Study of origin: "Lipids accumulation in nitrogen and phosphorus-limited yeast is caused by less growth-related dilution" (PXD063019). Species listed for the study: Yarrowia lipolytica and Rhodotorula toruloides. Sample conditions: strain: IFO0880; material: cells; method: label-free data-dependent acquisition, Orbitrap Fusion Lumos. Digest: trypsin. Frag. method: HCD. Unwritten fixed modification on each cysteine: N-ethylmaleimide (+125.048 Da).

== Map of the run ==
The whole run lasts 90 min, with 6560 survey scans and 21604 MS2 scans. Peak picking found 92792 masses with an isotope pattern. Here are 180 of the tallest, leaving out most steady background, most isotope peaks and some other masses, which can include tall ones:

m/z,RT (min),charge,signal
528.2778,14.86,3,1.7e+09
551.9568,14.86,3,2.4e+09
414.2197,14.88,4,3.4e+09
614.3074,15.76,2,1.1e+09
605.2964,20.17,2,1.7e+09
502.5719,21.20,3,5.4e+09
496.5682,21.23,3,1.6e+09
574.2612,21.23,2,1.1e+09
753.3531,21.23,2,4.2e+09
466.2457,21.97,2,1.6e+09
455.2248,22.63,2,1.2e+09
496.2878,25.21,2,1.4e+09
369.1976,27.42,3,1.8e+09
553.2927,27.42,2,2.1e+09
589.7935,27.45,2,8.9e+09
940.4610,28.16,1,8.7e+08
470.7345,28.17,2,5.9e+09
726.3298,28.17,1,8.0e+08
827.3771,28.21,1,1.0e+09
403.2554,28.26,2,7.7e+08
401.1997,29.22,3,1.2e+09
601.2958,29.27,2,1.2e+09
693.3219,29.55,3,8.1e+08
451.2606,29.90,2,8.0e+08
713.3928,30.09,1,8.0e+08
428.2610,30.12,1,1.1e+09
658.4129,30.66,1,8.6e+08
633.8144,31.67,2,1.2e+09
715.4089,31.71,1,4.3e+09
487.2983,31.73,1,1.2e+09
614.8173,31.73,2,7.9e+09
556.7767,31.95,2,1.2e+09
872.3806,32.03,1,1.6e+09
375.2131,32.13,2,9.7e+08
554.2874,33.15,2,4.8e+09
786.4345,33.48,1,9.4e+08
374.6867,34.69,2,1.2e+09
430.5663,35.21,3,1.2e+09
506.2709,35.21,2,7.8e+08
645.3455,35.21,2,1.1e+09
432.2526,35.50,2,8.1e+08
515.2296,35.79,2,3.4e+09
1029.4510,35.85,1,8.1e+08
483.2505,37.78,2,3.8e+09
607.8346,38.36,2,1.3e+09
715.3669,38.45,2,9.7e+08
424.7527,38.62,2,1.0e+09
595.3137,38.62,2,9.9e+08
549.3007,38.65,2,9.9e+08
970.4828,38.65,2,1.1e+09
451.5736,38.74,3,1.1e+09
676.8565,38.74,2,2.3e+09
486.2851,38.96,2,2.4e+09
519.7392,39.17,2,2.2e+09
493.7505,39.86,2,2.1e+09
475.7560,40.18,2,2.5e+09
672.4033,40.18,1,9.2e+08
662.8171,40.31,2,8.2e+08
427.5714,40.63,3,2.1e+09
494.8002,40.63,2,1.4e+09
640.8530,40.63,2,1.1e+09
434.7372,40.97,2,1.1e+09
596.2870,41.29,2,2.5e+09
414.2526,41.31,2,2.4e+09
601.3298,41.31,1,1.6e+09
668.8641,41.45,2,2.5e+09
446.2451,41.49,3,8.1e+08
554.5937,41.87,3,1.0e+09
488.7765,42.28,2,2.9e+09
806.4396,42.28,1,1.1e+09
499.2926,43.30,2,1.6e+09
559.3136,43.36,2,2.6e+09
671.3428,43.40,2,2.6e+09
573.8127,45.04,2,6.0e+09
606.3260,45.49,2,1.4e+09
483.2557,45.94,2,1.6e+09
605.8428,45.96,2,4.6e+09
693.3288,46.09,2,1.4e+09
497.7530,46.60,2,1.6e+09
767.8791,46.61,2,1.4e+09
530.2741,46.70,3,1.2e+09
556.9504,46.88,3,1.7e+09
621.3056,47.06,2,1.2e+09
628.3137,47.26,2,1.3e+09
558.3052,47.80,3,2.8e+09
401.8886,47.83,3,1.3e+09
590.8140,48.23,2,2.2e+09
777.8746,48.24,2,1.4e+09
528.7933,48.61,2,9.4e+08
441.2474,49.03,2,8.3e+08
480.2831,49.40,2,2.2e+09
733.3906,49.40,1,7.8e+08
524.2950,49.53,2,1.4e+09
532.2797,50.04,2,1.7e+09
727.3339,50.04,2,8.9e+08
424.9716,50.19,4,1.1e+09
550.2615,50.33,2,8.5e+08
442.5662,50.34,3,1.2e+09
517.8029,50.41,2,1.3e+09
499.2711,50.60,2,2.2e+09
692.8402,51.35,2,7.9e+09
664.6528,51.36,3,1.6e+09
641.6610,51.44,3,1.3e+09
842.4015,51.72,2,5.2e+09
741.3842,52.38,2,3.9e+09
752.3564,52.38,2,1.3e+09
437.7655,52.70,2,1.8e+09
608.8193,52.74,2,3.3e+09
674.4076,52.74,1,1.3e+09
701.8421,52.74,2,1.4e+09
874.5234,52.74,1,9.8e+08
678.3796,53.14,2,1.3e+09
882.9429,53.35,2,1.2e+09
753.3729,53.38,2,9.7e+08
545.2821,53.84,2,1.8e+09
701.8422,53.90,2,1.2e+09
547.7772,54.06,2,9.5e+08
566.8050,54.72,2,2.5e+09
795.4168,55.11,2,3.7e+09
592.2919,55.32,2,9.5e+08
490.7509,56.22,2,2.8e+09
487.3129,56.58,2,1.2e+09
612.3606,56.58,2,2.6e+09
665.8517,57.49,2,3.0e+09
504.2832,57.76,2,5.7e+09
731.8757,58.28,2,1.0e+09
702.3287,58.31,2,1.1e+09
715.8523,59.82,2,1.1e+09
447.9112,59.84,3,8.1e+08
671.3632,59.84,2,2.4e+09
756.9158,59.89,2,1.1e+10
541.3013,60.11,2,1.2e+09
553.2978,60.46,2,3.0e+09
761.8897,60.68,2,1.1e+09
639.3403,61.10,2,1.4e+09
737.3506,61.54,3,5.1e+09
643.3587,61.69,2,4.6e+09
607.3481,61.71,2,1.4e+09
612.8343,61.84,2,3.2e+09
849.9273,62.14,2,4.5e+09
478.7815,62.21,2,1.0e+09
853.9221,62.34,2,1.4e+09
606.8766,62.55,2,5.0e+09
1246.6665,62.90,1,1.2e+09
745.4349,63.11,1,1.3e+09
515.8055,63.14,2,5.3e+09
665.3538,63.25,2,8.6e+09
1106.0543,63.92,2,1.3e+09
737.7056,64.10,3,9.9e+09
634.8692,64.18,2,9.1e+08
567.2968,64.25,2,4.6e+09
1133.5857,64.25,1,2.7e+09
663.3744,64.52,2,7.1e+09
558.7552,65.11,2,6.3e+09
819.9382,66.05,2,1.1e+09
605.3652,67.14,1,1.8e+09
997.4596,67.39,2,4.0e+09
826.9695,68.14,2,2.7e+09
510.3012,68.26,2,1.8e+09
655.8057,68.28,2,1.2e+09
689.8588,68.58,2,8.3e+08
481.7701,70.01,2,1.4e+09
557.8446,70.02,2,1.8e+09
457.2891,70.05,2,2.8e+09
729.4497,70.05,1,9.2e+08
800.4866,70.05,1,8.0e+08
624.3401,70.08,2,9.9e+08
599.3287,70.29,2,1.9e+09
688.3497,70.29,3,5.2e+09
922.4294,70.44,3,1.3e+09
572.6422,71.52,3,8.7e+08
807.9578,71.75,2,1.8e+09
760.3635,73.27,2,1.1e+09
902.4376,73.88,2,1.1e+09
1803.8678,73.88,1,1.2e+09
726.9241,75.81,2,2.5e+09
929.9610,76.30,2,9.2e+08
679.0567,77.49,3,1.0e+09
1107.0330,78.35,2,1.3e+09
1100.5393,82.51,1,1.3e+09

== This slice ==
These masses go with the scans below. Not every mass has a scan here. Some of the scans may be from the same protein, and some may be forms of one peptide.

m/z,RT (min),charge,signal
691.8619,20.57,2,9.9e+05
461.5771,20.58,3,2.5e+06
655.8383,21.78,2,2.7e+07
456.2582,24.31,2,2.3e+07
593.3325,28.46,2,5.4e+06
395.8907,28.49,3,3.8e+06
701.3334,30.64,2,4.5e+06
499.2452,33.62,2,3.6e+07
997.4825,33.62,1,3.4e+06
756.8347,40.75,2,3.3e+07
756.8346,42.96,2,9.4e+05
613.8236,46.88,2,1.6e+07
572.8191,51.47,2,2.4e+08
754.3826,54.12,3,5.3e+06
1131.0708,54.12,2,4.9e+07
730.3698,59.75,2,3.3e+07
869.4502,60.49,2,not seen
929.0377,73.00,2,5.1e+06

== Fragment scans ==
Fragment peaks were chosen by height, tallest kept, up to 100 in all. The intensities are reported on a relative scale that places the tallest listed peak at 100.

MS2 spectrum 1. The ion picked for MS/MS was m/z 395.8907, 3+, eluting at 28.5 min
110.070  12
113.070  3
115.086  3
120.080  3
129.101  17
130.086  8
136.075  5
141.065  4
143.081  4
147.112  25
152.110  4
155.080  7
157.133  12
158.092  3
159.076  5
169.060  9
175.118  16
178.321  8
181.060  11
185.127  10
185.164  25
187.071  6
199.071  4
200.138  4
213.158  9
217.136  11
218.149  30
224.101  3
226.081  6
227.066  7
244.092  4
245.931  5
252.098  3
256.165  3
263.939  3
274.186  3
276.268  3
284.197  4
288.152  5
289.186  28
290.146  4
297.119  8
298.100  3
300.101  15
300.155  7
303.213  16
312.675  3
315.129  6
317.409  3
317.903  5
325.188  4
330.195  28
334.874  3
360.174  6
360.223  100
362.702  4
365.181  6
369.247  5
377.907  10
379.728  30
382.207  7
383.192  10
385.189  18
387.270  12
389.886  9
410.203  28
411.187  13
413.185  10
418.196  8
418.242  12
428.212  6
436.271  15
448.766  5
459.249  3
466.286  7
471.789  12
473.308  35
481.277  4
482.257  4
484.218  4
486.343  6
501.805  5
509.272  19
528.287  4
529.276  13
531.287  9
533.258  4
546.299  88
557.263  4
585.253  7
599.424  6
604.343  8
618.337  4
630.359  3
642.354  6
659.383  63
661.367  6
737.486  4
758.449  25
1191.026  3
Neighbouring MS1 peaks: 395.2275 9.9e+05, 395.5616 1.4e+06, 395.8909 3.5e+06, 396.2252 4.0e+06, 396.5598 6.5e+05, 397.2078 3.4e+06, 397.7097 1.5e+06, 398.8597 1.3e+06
Fragment assignments:
147.112 y(1) +K
303.213 y(2) +R
152.110 y(2)²⁺
418.242 y(3) +D
546.299 y(4) +Q
659.383 y(5) +I
330.195 y(5)²⁺
758.449 y(6) +V
379.728 y(6)²⁺
436.271 y(7)²⁺ +L
471.789 y(8)²⁺ +A
244.092 b(2) +QD
315.129 b(3) +A
428.212 b(4) +L
129.101 y(1)-H2O
130.086 y(1)-NH3
528.287 y(4)-H2O
529.276 y(4)-NH3
642.354 y(5)-NH3
226.081 b(2)-H2O
227.066 b(2)-NH3
297.119 b(3)-H2O
298.100 b(3)-NH3
410.203 b(4)-H2O
411.187 b(4)-NH3
509.272 b(5)-H2O
389.886 prec-H2O³⁺
157.133 internal AL-CO
159.076 internal DA-CO
185.127 internal AL
185.164 internal LV-CO
187.071 internal DA
213.158 internal LV
284.197 internal ALV
300.155 internal DAL
Candidate sequences:
1. QDALVIQDRK (confidence 99%)

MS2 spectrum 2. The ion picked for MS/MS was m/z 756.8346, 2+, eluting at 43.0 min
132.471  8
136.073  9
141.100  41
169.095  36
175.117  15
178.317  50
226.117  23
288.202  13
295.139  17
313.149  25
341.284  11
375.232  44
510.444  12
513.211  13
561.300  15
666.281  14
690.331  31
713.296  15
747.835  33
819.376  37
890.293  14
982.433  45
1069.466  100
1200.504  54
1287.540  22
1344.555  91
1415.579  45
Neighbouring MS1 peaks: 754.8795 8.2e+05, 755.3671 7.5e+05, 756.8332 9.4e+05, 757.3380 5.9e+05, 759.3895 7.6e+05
Fragment assignments:
175.117 y(1) +R
288.202 y(2) +L
375.232 y(3) +S
561.300 y(5) +AD
690.331 y(6) +E
819.376 y(7) +E
982.433 y(8) +Y
1069.466 y(9) +S
1200.504 y(10) +M
1287.540 y(11) +S
1344.555 y(12) +G
1415.579 y(13) +A
169.095 b(2) +PA
226.117 b(3) +G
313.149 b(4) +S
295.139 b(4)-H2O
513.211 b(6)-H2O
141.100 a(2)
136.073 Y immonium
Candidate sequences:
1. PAGSMSYEEADSLR (confidence 99%)

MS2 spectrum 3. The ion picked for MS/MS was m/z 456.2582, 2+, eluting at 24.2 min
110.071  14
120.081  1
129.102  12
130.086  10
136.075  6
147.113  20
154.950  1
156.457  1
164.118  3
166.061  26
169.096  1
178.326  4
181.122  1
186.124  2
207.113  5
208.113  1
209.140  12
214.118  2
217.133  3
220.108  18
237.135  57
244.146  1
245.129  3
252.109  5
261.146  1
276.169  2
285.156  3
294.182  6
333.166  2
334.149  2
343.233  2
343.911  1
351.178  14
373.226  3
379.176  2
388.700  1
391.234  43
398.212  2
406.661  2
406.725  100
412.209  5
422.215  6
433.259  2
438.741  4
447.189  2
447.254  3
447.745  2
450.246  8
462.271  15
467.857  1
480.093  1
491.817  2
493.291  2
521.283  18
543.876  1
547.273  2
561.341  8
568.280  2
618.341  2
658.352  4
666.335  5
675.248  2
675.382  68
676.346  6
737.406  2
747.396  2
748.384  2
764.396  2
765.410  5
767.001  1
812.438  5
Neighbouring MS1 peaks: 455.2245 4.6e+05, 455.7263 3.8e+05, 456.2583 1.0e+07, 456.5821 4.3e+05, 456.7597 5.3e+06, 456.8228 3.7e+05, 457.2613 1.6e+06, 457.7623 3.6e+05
Fragment assignments:
147.113 y(1) +K
294.182 y(2) +F
391.234 y(3) +P
462.271 y(4) +A
561.341 y(5) +V
675.382 y(6) +N
812.438 y(7) +H
406.725 y(7)²⁺
237.135 b(2) +VH
351.178 b(3) +N
450.246 b(4) +V
521.283 b(5) +A
261.146 b(5)²⁺
618.341 b(6) +P
765.410 b(7) +F
129.102 y(1)-H2O
130.086 y(1)-NH3
276.169 y(2)-H2O
373.226 y(3)-H2O
658.352 y(6)-NH3
398.212 y(7)-NH3²⁺
333.166 b(3)-H2O
334.149 b(3)-NH3
747.396 b(7)-H2O
748.384 b(7)-NH3
209.140 a(2)
493.291 a(5)
737.406 a(7)
447.254 prec-H2O²⁺
447.745 prec-NH3²⁺
169.096 internal AP
186.124 internal NV-CO
214.118 internal NV
217.133 internal PF-CO
245.129 internal PF
252.109 internal HN
285.156 internal NVA
422.215 internal HNVA
110.071 H immonium
120.081 F immonium
Candidate sequences:
1. VHNVAPFK (confidence 99%)

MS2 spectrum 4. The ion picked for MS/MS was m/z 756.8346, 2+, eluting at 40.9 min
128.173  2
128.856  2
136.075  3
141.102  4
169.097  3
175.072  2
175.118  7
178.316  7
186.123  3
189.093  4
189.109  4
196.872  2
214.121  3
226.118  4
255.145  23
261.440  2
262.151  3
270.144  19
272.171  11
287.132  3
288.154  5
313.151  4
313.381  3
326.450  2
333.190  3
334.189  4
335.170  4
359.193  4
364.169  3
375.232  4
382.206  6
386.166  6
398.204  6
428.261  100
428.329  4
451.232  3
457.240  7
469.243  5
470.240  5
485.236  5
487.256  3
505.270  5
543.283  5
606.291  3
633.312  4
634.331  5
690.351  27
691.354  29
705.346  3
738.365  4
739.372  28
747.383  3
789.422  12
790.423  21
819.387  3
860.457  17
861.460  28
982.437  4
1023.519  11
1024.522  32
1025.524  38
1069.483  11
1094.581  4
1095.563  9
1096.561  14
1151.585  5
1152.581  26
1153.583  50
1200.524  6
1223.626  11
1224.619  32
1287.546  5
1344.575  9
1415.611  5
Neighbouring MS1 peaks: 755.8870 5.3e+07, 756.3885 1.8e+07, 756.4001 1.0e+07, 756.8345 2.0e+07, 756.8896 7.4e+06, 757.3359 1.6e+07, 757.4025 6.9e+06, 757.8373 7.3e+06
Same precursor as scan 2, but 2 min earlier. The peaks in common include scan 2's y(1), y(3), y(7), y(8), y(9), y(10), y(11) and y(12).
Fragment assignments:
175.118 y(1) +R
375.232 y(3) +SL
690.351 y(6) +EAD
819.387 y(7) +E
982.437 y(8) +Y
1069.483 y(9) +S
1200.524 y(10) +M
1287.546 y(11) +S
1344.575 y(12) +G
1415.611 y(13) +A
169.097 b(2) +PA
226.118 b(3) +G
313.151 b(4) +S
543.283 y(5)-H2O
141.102 a(2)
136.075 Y immonium
Candidate sequences:
1. PAGSMSYEEADSLR (confidence 90%)

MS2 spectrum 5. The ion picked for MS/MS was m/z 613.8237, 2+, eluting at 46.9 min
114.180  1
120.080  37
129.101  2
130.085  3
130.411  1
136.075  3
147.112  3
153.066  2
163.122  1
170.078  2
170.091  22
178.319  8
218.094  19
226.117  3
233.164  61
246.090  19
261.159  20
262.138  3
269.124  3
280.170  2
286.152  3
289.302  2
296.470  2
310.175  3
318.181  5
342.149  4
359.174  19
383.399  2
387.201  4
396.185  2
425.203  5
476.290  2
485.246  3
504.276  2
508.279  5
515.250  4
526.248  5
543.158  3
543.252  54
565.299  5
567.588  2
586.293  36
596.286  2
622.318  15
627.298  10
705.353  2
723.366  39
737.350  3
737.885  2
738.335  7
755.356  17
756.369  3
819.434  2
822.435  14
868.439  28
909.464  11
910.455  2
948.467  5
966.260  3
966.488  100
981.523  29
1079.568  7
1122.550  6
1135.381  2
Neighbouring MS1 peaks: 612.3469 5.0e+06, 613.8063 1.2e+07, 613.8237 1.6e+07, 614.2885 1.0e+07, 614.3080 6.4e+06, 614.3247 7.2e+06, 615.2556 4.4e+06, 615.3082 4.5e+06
Fragment assignments:
147.112 y(1) +K
310.175 y(2) +Y
508.279 y(4) +PT
565.299 y(5) +G
622.318 y(6) +G
723.366 y(7) +T
822.435 y(8) +V
909.464 y(9) +S
966.488 y(10) +G
1079.568 y(11) +L
261.159 b(2) +FL
318.181 b(3) +G
504.276 b(5) +SV
129.101 y(1)-H2O
130.085 y(1)-NH3
705.353 y(7)-H2O
948.467 y(10)-H2O
387.201 b(4)-H2O
233.164 a(2)
120.080 F immonium
136.075 Y immonium
Candidate sequences:
1. FLGSVTGGPTYK (confidence 99%)

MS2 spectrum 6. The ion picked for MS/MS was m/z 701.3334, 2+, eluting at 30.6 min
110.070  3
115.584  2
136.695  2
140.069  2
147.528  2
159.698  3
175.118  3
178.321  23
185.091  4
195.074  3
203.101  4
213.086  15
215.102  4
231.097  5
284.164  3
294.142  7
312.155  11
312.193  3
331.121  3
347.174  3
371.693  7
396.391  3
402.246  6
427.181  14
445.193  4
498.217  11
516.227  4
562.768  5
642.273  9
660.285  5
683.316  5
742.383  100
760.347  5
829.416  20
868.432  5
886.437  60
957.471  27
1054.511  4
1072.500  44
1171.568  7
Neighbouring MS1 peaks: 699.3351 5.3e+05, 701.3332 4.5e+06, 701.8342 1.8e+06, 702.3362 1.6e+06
Fragment assignments:
175.118 y(1) +R
402.246 y(3) +NL
742.383 y(7)
371.693 y(7)²⁺
829.416 y(8) +S
886.437 y(9) +G
957.471 y(10) +A
1072.500 y(11) +D
1171.568 y(12) +V
231.097 b(2) +ET
445.193 b(4) +VD
516.227 b(5) +A
660.285 b(7) +GS
868.432 y(9)-H2O
213.086 b(2)-H2O
312.155 b(3)-H2O
427.181 b(4)-H2O
498.217 b(5)-H2O
642.273 b(7)-H2O
203.101 a(2)
185.091 internal SP
215.102 internal VD
Candidate sequences:
1. ETVDAGSPGADNLR (confidence 99%)

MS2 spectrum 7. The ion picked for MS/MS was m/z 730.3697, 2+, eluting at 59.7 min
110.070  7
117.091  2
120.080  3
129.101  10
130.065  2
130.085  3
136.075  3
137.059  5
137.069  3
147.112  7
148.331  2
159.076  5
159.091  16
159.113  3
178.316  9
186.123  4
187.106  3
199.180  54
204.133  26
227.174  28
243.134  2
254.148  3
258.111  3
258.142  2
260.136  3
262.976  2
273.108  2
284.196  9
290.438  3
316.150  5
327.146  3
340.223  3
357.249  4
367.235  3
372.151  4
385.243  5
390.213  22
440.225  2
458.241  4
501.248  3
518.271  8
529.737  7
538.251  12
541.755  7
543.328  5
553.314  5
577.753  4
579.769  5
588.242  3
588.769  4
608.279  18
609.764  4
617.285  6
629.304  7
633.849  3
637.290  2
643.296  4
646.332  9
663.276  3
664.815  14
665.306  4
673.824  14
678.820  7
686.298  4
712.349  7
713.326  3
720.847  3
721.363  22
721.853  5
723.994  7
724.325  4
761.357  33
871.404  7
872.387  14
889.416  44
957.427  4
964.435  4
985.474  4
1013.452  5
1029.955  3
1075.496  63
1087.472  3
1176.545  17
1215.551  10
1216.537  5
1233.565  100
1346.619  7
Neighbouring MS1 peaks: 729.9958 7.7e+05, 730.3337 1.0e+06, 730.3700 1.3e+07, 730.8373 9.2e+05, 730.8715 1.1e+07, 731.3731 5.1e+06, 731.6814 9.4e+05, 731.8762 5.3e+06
Fragment assignments:
147.112 y(1) +K
204.133 y(2) +G
390.213 y(3) +W
518.271 y(4) +Q
646.332 y(5) +Q
761.357 y(6) +D
889.416 y(7) +Q
1075.496 y(8) +W
538.251 y(8)²⁺
1176.545 y(9) +T
588.769 y(9)²⁺
1233.565 y(10) +G
617.285 y(10)²⁺
673.824 y(11)²⁺ +L
227.174 b(2) +LL
284.196 b(3) +G
385.243 b(4) +T
129.101 y(1)-H2O
130.085 y(1)-NH3
186.123 y(2)-H2O
187.106 y(2)-NH3
501.248 y(4)-NH3
629.304 y(5)-NH3
871.404 y(7)-H2O
872.387 y(7)-NH3
529.737 y(8)-NH3²⁺
579.769 y(9)-H2O²⁺
1215.551 y(10)-H2O
1216.537 y(10)-NH3
608.279 y(10)-H2O²⁺
664.815 y(11)-H2O²⁺
665.306 y(11)-NH3²⁺
367.235 b(4)-H2O
553.314 b(5)-H2O
199.180 a(2)
357.249 a(4)
721.363 prec-H2O²⁺
721.853 prec-NH3²⁺
159.076 internal GT
372.151 internal QDQ
458.241 internal LGTW
159.091 W immonium
Candidate sequences:
1. LLGTWQDQQWGK (confidence 99%)

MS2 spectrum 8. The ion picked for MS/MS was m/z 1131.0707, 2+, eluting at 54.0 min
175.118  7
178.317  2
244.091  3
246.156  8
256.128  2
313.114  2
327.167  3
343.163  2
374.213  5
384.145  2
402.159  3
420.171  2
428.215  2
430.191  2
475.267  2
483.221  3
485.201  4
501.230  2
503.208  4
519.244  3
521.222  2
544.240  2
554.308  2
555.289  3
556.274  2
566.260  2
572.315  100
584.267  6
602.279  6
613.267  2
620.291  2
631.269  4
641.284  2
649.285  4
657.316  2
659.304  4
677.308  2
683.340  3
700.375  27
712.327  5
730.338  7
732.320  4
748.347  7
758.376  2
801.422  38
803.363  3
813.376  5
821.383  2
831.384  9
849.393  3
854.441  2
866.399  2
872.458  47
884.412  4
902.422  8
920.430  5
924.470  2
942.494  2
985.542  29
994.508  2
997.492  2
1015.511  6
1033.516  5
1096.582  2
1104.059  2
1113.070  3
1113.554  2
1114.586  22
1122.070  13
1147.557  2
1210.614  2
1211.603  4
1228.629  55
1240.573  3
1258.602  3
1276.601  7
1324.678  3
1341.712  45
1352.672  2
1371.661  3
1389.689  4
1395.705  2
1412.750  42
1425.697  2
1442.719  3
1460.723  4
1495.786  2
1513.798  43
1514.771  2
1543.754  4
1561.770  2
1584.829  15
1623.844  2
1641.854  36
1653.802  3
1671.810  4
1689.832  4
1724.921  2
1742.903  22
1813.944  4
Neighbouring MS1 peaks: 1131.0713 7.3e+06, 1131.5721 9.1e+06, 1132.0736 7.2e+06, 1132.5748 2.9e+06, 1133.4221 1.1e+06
Fragment assignments:
175.118 y(1) +R
246.156 y(2) +A
374.213 y(3) +Q
475.267 y(4) +T
572.315 y(5) +P
700.375 y(6) +Q
801.422 y(7) +T
872.458 y(8) +A
985.542 y(9) +L
1114.586 y(10) +E
1228.629 y(11) +N
1341.712 y(12) +L
1412.750 y(13) +A
1513.798 y(14) +T
1584.829 y(15) +A
1641.854 y(16) +G
1742.903 y(17) +T
1813.944 y(18) +A
994.508 y(20)²⁺ +SS
519.244 b(6)
620.291 b(7) +T
677.308 b(8) +G
748.347 b(9) +A
849.393 b(10) +T
920.430 b(11) +A
1033.516 b(12) +L
1147.557 b(13) +N
1276.601 b(14) +E
1389.689 b(15) +L
1460.723 b(16) +A
1561.770 b(17) +T
1689.832 b(18) +Q
554.308 y(5)-H2O
555.289 y(5)-NH3
683.340 y(6)-NH3
854.441 y(8)-H2O
1096.582 y(10)-H2O
1210.614 y(11)-H2O
1211.603 y(11)-NH3
1324.678 y(12)-NH3
1495.786 y(14)-H2O
1623.844 y(16)-H2O
256.128 b(3)-H2O
343.163 b(4)-H2O
430.191 b(5)-H2O
501.230 b(6)-H2O
602.279 b(7)-H2O
659.304 b(8)-H2O
730.338 b(9)-H2O
831.384 b(10)-H2O
902.422 b(11)-H2O
1015.511 b(12)-H2O
1258.602 b(14)-H2O
1442.719 b(16)-H2O
1543.754 b(17)-H2O
1671.810 b(18)-H2O
1122.070 prec-H2O²⁺
244.091 internal NE
327.167 internal TQP
428.215 internal ALNE
Candidate sequences:
1. VSSSSATGATALNELATQPTQAR (confidence 99%)

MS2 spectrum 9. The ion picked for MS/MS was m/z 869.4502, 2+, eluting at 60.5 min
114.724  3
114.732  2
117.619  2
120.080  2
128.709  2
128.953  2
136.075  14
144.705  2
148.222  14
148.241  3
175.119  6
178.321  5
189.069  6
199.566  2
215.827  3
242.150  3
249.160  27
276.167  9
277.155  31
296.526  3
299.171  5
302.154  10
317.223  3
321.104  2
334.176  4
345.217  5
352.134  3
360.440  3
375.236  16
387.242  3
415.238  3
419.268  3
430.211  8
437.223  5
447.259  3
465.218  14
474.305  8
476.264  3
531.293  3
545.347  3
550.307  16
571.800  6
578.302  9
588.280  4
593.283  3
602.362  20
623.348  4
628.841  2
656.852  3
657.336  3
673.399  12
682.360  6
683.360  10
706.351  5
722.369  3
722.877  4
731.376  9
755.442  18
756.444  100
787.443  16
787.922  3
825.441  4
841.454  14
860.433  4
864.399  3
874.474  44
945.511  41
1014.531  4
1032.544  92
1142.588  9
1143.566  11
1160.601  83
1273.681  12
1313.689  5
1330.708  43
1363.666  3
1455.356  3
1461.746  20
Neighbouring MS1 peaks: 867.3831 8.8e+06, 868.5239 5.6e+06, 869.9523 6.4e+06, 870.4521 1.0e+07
Fragment assignments:
175.119 y(1) +R
276.167 y(2) +T
375.236 y(3) +V
474.305 y(4) +V
602.362 y(6) +GA
673.399 y(7) +A
787.443 y(8) +N
874.474 y(9) +S
945.511 y(10) +A
1032.544 y(11) +S
1160.601 y(12) +Q
1273.681 y(13) +L
1330.708 y(14) +G
1461.746 y(15) +M
731.376 y(15)²⁺
787.922 y(16)²⁺ +L
277.155 b(2) +YL
465.218 b(4) +MG
578.302 b(5) +L
1363.666 b(14)
1014.531 y(11)-H2O
1142.588 y(12)-H2O
1143.566 y(12)-NH3
571.800 y(12)-H2O²⁺
1313.689 y(14)-NH3
656.852 y(14)-H2O²⁺
722.369 y(15)-H2O²⁺
249.160 a(2)
437.223 a(4)
550.307 a(5)
189.069 internal MG
242.150 internal LQ
299.171 internal GLQ
302.154 internal LMG
415.238 internal LMGL
430.211 internal MGLQ
136.075 Y immonium
722.877 y(15)-H2O²⁺ isotope
Candidate sequences:
1. YLMGLQSASNAGAVVTR (confidence 99%)

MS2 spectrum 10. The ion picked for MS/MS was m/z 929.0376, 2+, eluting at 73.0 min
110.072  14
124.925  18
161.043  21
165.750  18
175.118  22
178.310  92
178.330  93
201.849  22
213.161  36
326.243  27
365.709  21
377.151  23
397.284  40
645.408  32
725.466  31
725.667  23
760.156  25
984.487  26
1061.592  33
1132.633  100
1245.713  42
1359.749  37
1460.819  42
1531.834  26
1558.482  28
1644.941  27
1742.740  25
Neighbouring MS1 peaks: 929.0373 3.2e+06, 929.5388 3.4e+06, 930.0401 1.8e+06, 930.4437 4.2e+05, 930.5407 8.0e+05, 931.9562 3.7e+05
Fragment assignments:
645.408 y(6)
1061.592 y(10)
1132.633 y(11) +A
1245.713 y(12) +I
1359.749 y(13) +N
1460.819 y(14) +T
1531.834 y(15) +A
1644.941 y(16) +L
213.161 b(2) +VI
326.243 b(3) +L
397.284 b(4) +A
725.466 b(7) +TNI
Candidate sequences:
1. VILATNIAETSVTIQGVK (confidence 90%)

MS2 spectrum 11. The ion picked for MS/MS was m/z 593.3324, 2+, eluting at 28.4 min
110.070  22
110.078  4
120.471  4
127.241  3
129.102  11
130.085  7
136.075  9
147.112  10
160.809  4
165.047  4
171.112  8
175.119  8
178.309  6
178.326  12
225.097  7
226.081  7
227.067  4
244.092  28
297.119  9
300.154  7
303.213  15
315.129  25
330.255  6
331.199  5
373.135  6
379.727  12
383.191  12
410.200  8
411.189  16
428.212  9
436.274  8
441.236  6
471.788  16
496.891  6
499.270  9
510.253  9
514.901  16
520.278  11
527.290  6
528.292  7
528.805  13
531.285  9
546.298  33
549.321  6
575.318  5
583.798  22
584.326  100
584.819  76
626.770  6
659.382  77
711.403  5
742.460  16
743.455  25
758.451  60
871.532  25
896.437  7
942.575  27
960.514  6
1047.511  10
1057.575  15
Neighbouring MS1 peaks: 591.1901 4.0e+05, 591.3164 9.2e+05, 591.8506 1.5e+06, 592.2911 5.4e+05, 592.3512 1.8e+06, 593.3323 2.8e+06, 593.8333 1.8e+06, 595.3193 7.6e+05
Same neutral mass as scan 1, in a different charge state and at about the same time. Recurring here: that scan's y(1), y(2), y(4), y(5), y(6), y(6)²⁺, y(7)²⁺ and y(8)²⁺.
Fragment assignments:
147.112 y(1) +K
303.213 y(2) +R
546.298 y(4) +QD
659.382 y(5) +I
758.451 y(6) +V
379.727 y(6)²⁺
871.532 y(7) +L
436.274 y(7)²⁺
942.575 y(8) +A
471.788 y(8)²⁺
244.092 b(2) +QD
315.129 b(3) +A
428.212 b(4) +L
520.278 b(9)²⁺
129.102 y(1)-H2O
130.085 y(1)-NH3
528.292 y(4)-H2O
226.081 b(2)-H2O
227.067 b(2)-NH3
297.119 b(3)-H2O
410.200 b(4)-H2O
411.189 b(4)-NH3
510.253 b(5)-NH3
584.326 prec-H2O²⁺
584.819 prec-NH3²⁺
300.154 internal DAL
Candidate sequences:
1. QDALVIQDRK (confidence 99%)

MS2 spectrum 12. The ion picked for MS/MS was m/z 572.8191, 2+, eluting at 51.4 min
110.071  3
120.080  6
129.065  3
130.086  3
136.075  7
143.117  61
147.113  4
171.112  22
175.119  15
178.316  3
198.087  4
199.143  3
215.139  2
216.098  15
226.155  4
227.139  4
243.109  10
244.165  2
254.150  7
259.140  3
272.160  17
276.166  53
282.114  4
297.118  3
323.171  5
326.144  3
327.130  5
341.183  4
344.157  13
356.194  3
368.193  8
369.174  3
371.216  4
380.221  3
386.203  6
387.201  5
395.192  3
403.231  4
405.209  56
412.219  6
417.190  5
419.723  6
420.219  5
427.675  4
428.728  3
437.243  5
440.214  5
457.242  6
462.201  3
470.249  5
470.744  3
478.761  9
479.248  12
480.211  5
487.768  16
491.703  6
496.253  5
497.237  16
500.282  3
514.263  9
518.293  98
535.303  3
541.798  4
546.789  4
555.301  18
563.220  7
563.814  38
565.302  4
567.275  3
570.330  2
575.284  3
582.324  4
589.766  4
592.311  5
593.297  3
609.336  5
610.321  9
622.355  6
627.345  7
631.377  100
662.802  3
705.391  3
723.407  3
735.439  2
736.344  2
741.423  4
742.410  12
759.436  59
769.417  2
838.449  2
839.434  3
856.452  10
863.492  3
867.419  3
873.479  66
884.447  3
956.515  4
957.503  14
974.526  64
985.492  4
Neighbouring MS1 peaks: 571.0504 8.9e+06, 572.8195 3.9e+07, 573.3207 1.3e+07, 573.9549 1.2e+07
Fragment assignments:
175.119 y(1) +R
276.166 y(2) +T
405.209 y(3) +E
518.293 y(4) +L
631.377 y(5) +L
759.436 y(6) +Q
380.221 y(6)²⁺
873.479 y(7) +N
437.243 y(7)²⁺
974.526 y(8) +T
487.768 y(8)²⁺
171.112 b(2) +GL
272.160 b(3) +T
386.203 b(4) +N
514.263 b(5) +Q
627.345 b(6) +L
259.140 y(2)-NH3
387.201 y(3)-H2O
500.282 y(4)-H2O
741.423 y(6)-H2O
742.410 y(6)-NH3
371.216 y(6)-H2O²⁺
856.452 y(7)-NH3
428.728 y(7)-NH3²⁺
956.515 y(8)-H2O
957.503 y(8)-NH3
478.761 y(8)-H2O²⁺
535.303 y(9)-H2O²⁺
254.150 b(3)-H2O
368.193 b(4)-H2O
369.174 b(4)-NH3
496.253 b(5)-H2O
497.237 b(5)-NH3
609.336 b(6)-H2O
610.321 b(6)-NH3
723.407 b(7)-NH3
143.117 a(2)
244.165 a(3)
563.814 prec-H2O²⁺
198.087 internal TN-H2O
215.139 internal LT
216.098 internal TN
243.109 internal NQ
326.144 internal TNQ-H2O
344.157 internal TNQ
356.194 internal NQL
457.242 internal LTNQ
Candidate sequences:
1. GLTNQLLETR (confidence 99%)

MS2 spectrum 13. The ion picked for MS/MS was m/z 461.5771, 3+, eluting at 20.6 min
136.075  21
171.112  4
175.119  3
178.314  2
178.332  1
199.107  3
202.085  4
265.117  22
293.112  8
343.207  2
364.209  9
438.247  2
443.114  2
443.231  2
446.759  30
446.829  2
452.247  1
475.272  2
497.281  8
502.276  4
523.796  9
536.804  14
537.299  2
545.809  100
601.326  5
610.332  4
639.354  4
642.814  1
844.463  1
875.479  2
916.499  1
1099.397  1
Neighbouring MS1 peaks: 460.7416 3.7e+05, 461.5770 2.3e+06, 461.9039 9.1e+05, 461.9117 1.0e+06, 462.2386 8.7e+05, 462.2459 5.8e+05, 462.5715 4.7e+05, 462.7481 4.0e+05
Fragment assignments:
175.119 y(1) +R
343.207 y(3) +PA
639.354 y(6) +PAQ
446.759 y(8)²⁺ +PR
497.281 y(9)²⁺ +T
545.809 y(10)²⁺ +P
364.209 y(10)³⁺
610.332 y(11)²⁺ +E
293.112 b(2) +YE
875.479 y(8)-NH3
438.247 y(8)-NH3²⁺
536.804 y(10)-H2O²⁺
537.299 y(10)-NH3²⁺
601.326 y(11)-H2O²⁺
265.117 a(2)
171.112 internal PT-CO
199.107 internal PT
136.075 Y immonium
Candidate sequences:
1. YEPTPRPAQPAR (confidence 99%)

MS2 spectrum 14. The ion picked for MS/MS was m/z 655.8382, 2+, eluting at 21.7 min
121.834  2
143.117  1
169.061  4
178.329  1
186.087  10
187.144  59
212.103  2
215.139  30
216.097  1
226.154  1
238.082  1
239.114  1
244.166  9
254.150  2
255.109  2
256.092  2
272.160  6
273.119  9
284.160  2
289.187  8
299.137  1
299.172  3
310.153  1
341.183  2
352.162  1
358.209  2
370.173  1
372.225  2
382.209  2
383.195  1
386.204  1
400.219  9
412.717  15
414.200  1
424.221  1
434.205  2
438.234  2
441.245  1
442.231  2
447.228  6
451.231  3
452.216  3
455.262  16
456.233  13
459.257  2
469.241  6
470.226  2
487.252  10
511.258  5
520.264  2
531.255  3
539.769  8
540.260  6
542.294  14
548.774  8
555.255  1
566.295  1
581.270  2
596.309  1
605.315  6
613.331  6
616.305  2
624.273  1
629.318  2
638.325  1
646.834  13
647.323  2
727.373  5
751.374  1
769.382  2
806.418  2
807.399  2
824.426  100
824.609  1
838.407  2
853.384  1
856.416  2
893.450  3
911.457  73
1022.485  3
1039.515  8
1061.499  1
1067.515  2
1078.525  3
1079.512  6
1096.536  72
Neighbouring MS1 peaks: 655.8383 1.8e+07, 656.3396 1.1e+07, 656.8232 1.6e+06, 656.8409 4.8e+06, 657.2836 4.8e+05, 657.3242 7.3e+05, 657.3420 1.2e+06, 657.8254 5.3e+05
Fragment assignments:
244.166 y(2) +PK
358.209 y(3) +N
455.262 y(4) +P
542.294 y(5) +S
613.331 y(6) +A
727.373 y(7) +N
824.426 y(8) +P
412.717 y(8)²⁺
911.457 y(9) +S
456.233 y(9)²⁺
1039.515 y(10) +Q
520.264 y(10)²⁺
1096.536 y(11) +G
548.774 y(11)²⁺
605.315 y(12)²⁺ +L
215.139 b(2) +TL
272.160 b(3) +G
400.219 b(4) +Q
487.252 b(5) +S
769.382 b(8) +PNA
856.416 b(9) +S
1067.515 b(11) +PN
226.154 y(2)-H2O
341.183 y(3)-NH3
438.234 y(4)-NH3
596.309 y(6)-NH3
806.418 y(8)-H2O
807.399 y(8)-NH3
893.450 y(9)-H2O
447.228 y(9)-H2O²⁺
1022.485 y(10)-NH3
511.258 y(10)-H2O²⁺
1078.525 y(11)-H2O
1079.512 y(11)-NH3
539.769 y(11)-H2O²⁺
540.260 y(11)-NH3²⁺
254.150 b(3)-H2O
382.209 b(4)-H2O
383.195 b(4)-NH3
469.241 b(5)-H2O
470.226 b(5)-NH3
566.295 b(6)-H2O
751.374 b(8)-H2O
838.407 b(9)-H2O
187.144 a(2)
372.225 a(4)
459.257 a(5)
646.834 prec-H2O²⁺
647.323 prec-NH3²⁺
186.087 internal GQ
212.103 internal PN
216.097 internal QS
255.109 internal GQS-H2O
273.119 internal GQS
299.137 internal SPN
299.172 internal LGQ
370.173 internal GQSP
386.204 internal LGQS
581.270 internal PNASPN
Candidate sequences:
1. TLGQSPNASPNPK (confidence 99%)

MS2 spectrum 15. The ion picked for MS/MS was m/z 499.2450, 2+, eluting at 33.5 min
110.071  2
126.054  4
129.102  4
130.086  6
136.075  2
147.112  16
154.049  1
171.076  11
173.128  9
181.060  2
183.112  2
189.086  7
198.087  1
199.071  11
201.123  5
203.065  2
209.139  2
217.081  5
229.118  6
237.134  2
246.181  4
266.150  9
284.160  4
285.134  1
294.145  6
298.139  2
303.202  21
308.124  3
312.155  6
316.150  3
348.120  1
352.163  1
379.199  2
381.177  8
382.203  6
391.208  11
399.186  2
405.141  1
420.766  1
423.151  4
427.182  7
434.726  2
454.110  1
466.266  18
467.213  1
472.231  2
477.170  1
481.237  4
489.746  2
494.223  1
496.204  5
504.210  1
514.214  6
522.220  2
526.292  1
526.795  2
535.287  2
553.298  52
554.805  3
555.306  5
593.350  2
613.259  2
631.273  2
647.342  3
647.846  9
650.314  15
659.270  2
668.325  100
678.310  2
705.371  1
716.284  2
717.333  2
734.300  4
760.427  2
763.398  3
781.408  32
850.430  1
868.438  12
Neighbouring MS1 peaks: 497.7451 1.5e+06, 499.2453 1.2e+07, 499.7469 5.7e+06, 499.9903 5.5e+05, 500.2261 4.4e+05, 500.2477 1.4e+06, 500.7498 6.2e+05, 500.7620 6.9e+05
Fragment assignments:
147.112 y(1) +K
246.181 y(2) +V
303.202 y(3) +G
466.266 y(4) +Y
553.298 y(5) +S
668.325 y(6) +D
781.408 y(7) +L
391.208 y(7)²⁺
868.438 y(8) +S
434.726 y(8)²⁺
217.081 b(2) +ES
129.102 y(1)-H2O
130.086 y(1)-NH3
535.287 y(5)-H2O
650.314 y(6)-H2O
763.398 y(7)-H2O
382.203 y(7)-H2O²⁺
850.430 y(8)-H2O
199.071 b(2)-H2O
312.155 b(3)-H2O
427.182 b(4)-H2O
514.214 b(5)-H2O
734.300 b(7)-H2O
189.086 a(2)
173.128 internal SL-CO
183.112 internal SL-H2O
201.123 internal SL
203.065 internal DS
229.118 internal LD
298.139 internal SLD-H2O
308.124 internal SYG
316.150 internal SLD
423.151 internal DSYG
136.075 Y immonium
Candidate sequences:
1. ESLDSYGVK (confidence 99%)

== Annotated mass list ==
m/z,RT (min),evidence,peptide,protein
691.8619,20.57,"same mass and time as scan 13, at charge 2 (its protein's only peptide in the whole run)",YEPTPRPAQPAR,Uncharacterized protein (A0A0K3CQH3) (rests on one peptide)
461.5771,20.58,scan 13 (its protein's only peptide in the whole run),YEPTPRPAQPAR,Uncharacterized protein (A0A0K3CQH3) (rests on one peptide)
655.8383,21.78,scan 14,TLGQSPNASPNPK,DNA damage-inducible protein 1 (A0A0K3C6L5)
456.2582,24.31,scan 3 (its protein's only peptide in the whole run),VHNVAPFK,3-oxoacyl-[acyl-carrier-protein] reductase (A0A2S9ZZ46) (rests on one peptide)
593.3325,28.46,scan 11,QDALVIQDRK,DNA damage-inducible protein 1 (A0A0K3C6L5)
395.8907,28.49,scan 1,QDALVIQDRK,DNA damage-inducible protein 1 (A0A0K3C6L5)
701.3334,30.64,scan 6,ETVDAGSPGADNLR,BY PROTMAP: gi|342319386|gb|EGU11335.1| Cytoplasmic dynein intermediate chain [Rhodotorula glutinis ATCC 204091] (A0A0K3CBG0)
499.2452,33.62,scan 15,ESLDSYGVK,DNA damage-inducible protein 1 (A0A0K3C6L5)
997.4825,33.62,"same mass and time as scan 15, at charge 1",ESLDSYGVK,DNA damage-inducible protein 1 (A0A0K3C6L5)
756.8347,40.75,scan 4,PAGSMSYEEADSLR,BY PROTMAP: gi|342321222|gb|EGU13157.1| Nucleoporin [Rhodotorula glutinis ATCC 204091] (A0A0K3CK19)
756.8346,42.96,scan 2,PAGSMSYEEADSLR,BY PROTMAP: gi|342321222|gb|EGU13157.1| Nucleoporin [Rhodotorula glutinis ATCC 204091] (A0A0K3CK19)
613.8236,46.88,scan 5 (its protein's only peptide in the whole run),FLGSVTGGPTYK,Phosphoinositide phospholipase C (A0A0K3CAY2) (rests on one peptide)
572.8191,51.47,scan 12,GLTNQLLETR,BY PROTMAP: gi|342321222|gb|EGU13157.1| Nucleoporin [Rhodotorula glutinis ATCC 204091] (A0A0K3CK19)
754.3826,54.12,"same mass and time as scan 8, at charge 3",VSSSSATGATALNELATQPTQAR,BY PROTMAP: gi|342321222|gb|EGU13157.1| Nucleoporin [Rhodotorula glutinis ATCC 204091] (A0A0K3CK19)
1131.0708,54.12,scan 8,VSSSSATGATALNELATQPTQAR,BY PROTMAP: gi|342321222|gb|EGU13157.1| Nucleoporin [Rhodotorula glutinis ATCC 204091] (A0A0K3CK19)
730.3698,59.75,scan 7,LLGTWQDQQWGK,BY PROTMAP: gi|342319386|gb|EGU11335.1| Cytoplasmic dynein intermediate chain [Rhodotorula glutinis ATCC 204091] (A0A0K3CBG0)
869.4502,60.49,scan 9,YLMGLQSASNAGAVVTR,BY PROTMAP: gi|342321222|gb|EGU13157.1| Nucleoporin [Rhodotorula glutinis ATCC 204091] (A0A0K3CK19)
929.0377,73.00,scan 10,VILATNIAETSVTIQGVK,RNA helicase (A0A0K3CQ33)

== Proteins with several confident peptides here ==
- Scans 1, 11, 14 and 15: 3 peptides of DNA damage-inducible protein 1 (FGENESH: predicted gene_1.133, A0A0K3C6L5). These scans cover residues 56-64, 300-309 and 375-387 of its 453 residues.
- Scans 2, 4, 8, 9 and 12: 4 peptides of BY PROTMAP: gi|342321222|gb|EGU13157.1| Nucleoporin [Rhodotorula glutinis ATCC 204091] (FGENESH: predicted gene_12.65, A0A0K3CK19). These scans cover residues 1082-1104, 1543-1556, 1583-1592 and 1912-1928 of its 1940 residues.
- Scans 6 and 7: 2 peptides of BY PROTMAP: gi|342319386|gb|EGU11335.1| Cytoplasmic dynein intermediate chain [Rhodotorula glutinis ATCC 204091] (FGENESH: predicted gene_1.337, A0A0K3CBG0). These scans cover residues 105-118 and 333-344 of its 744 residues.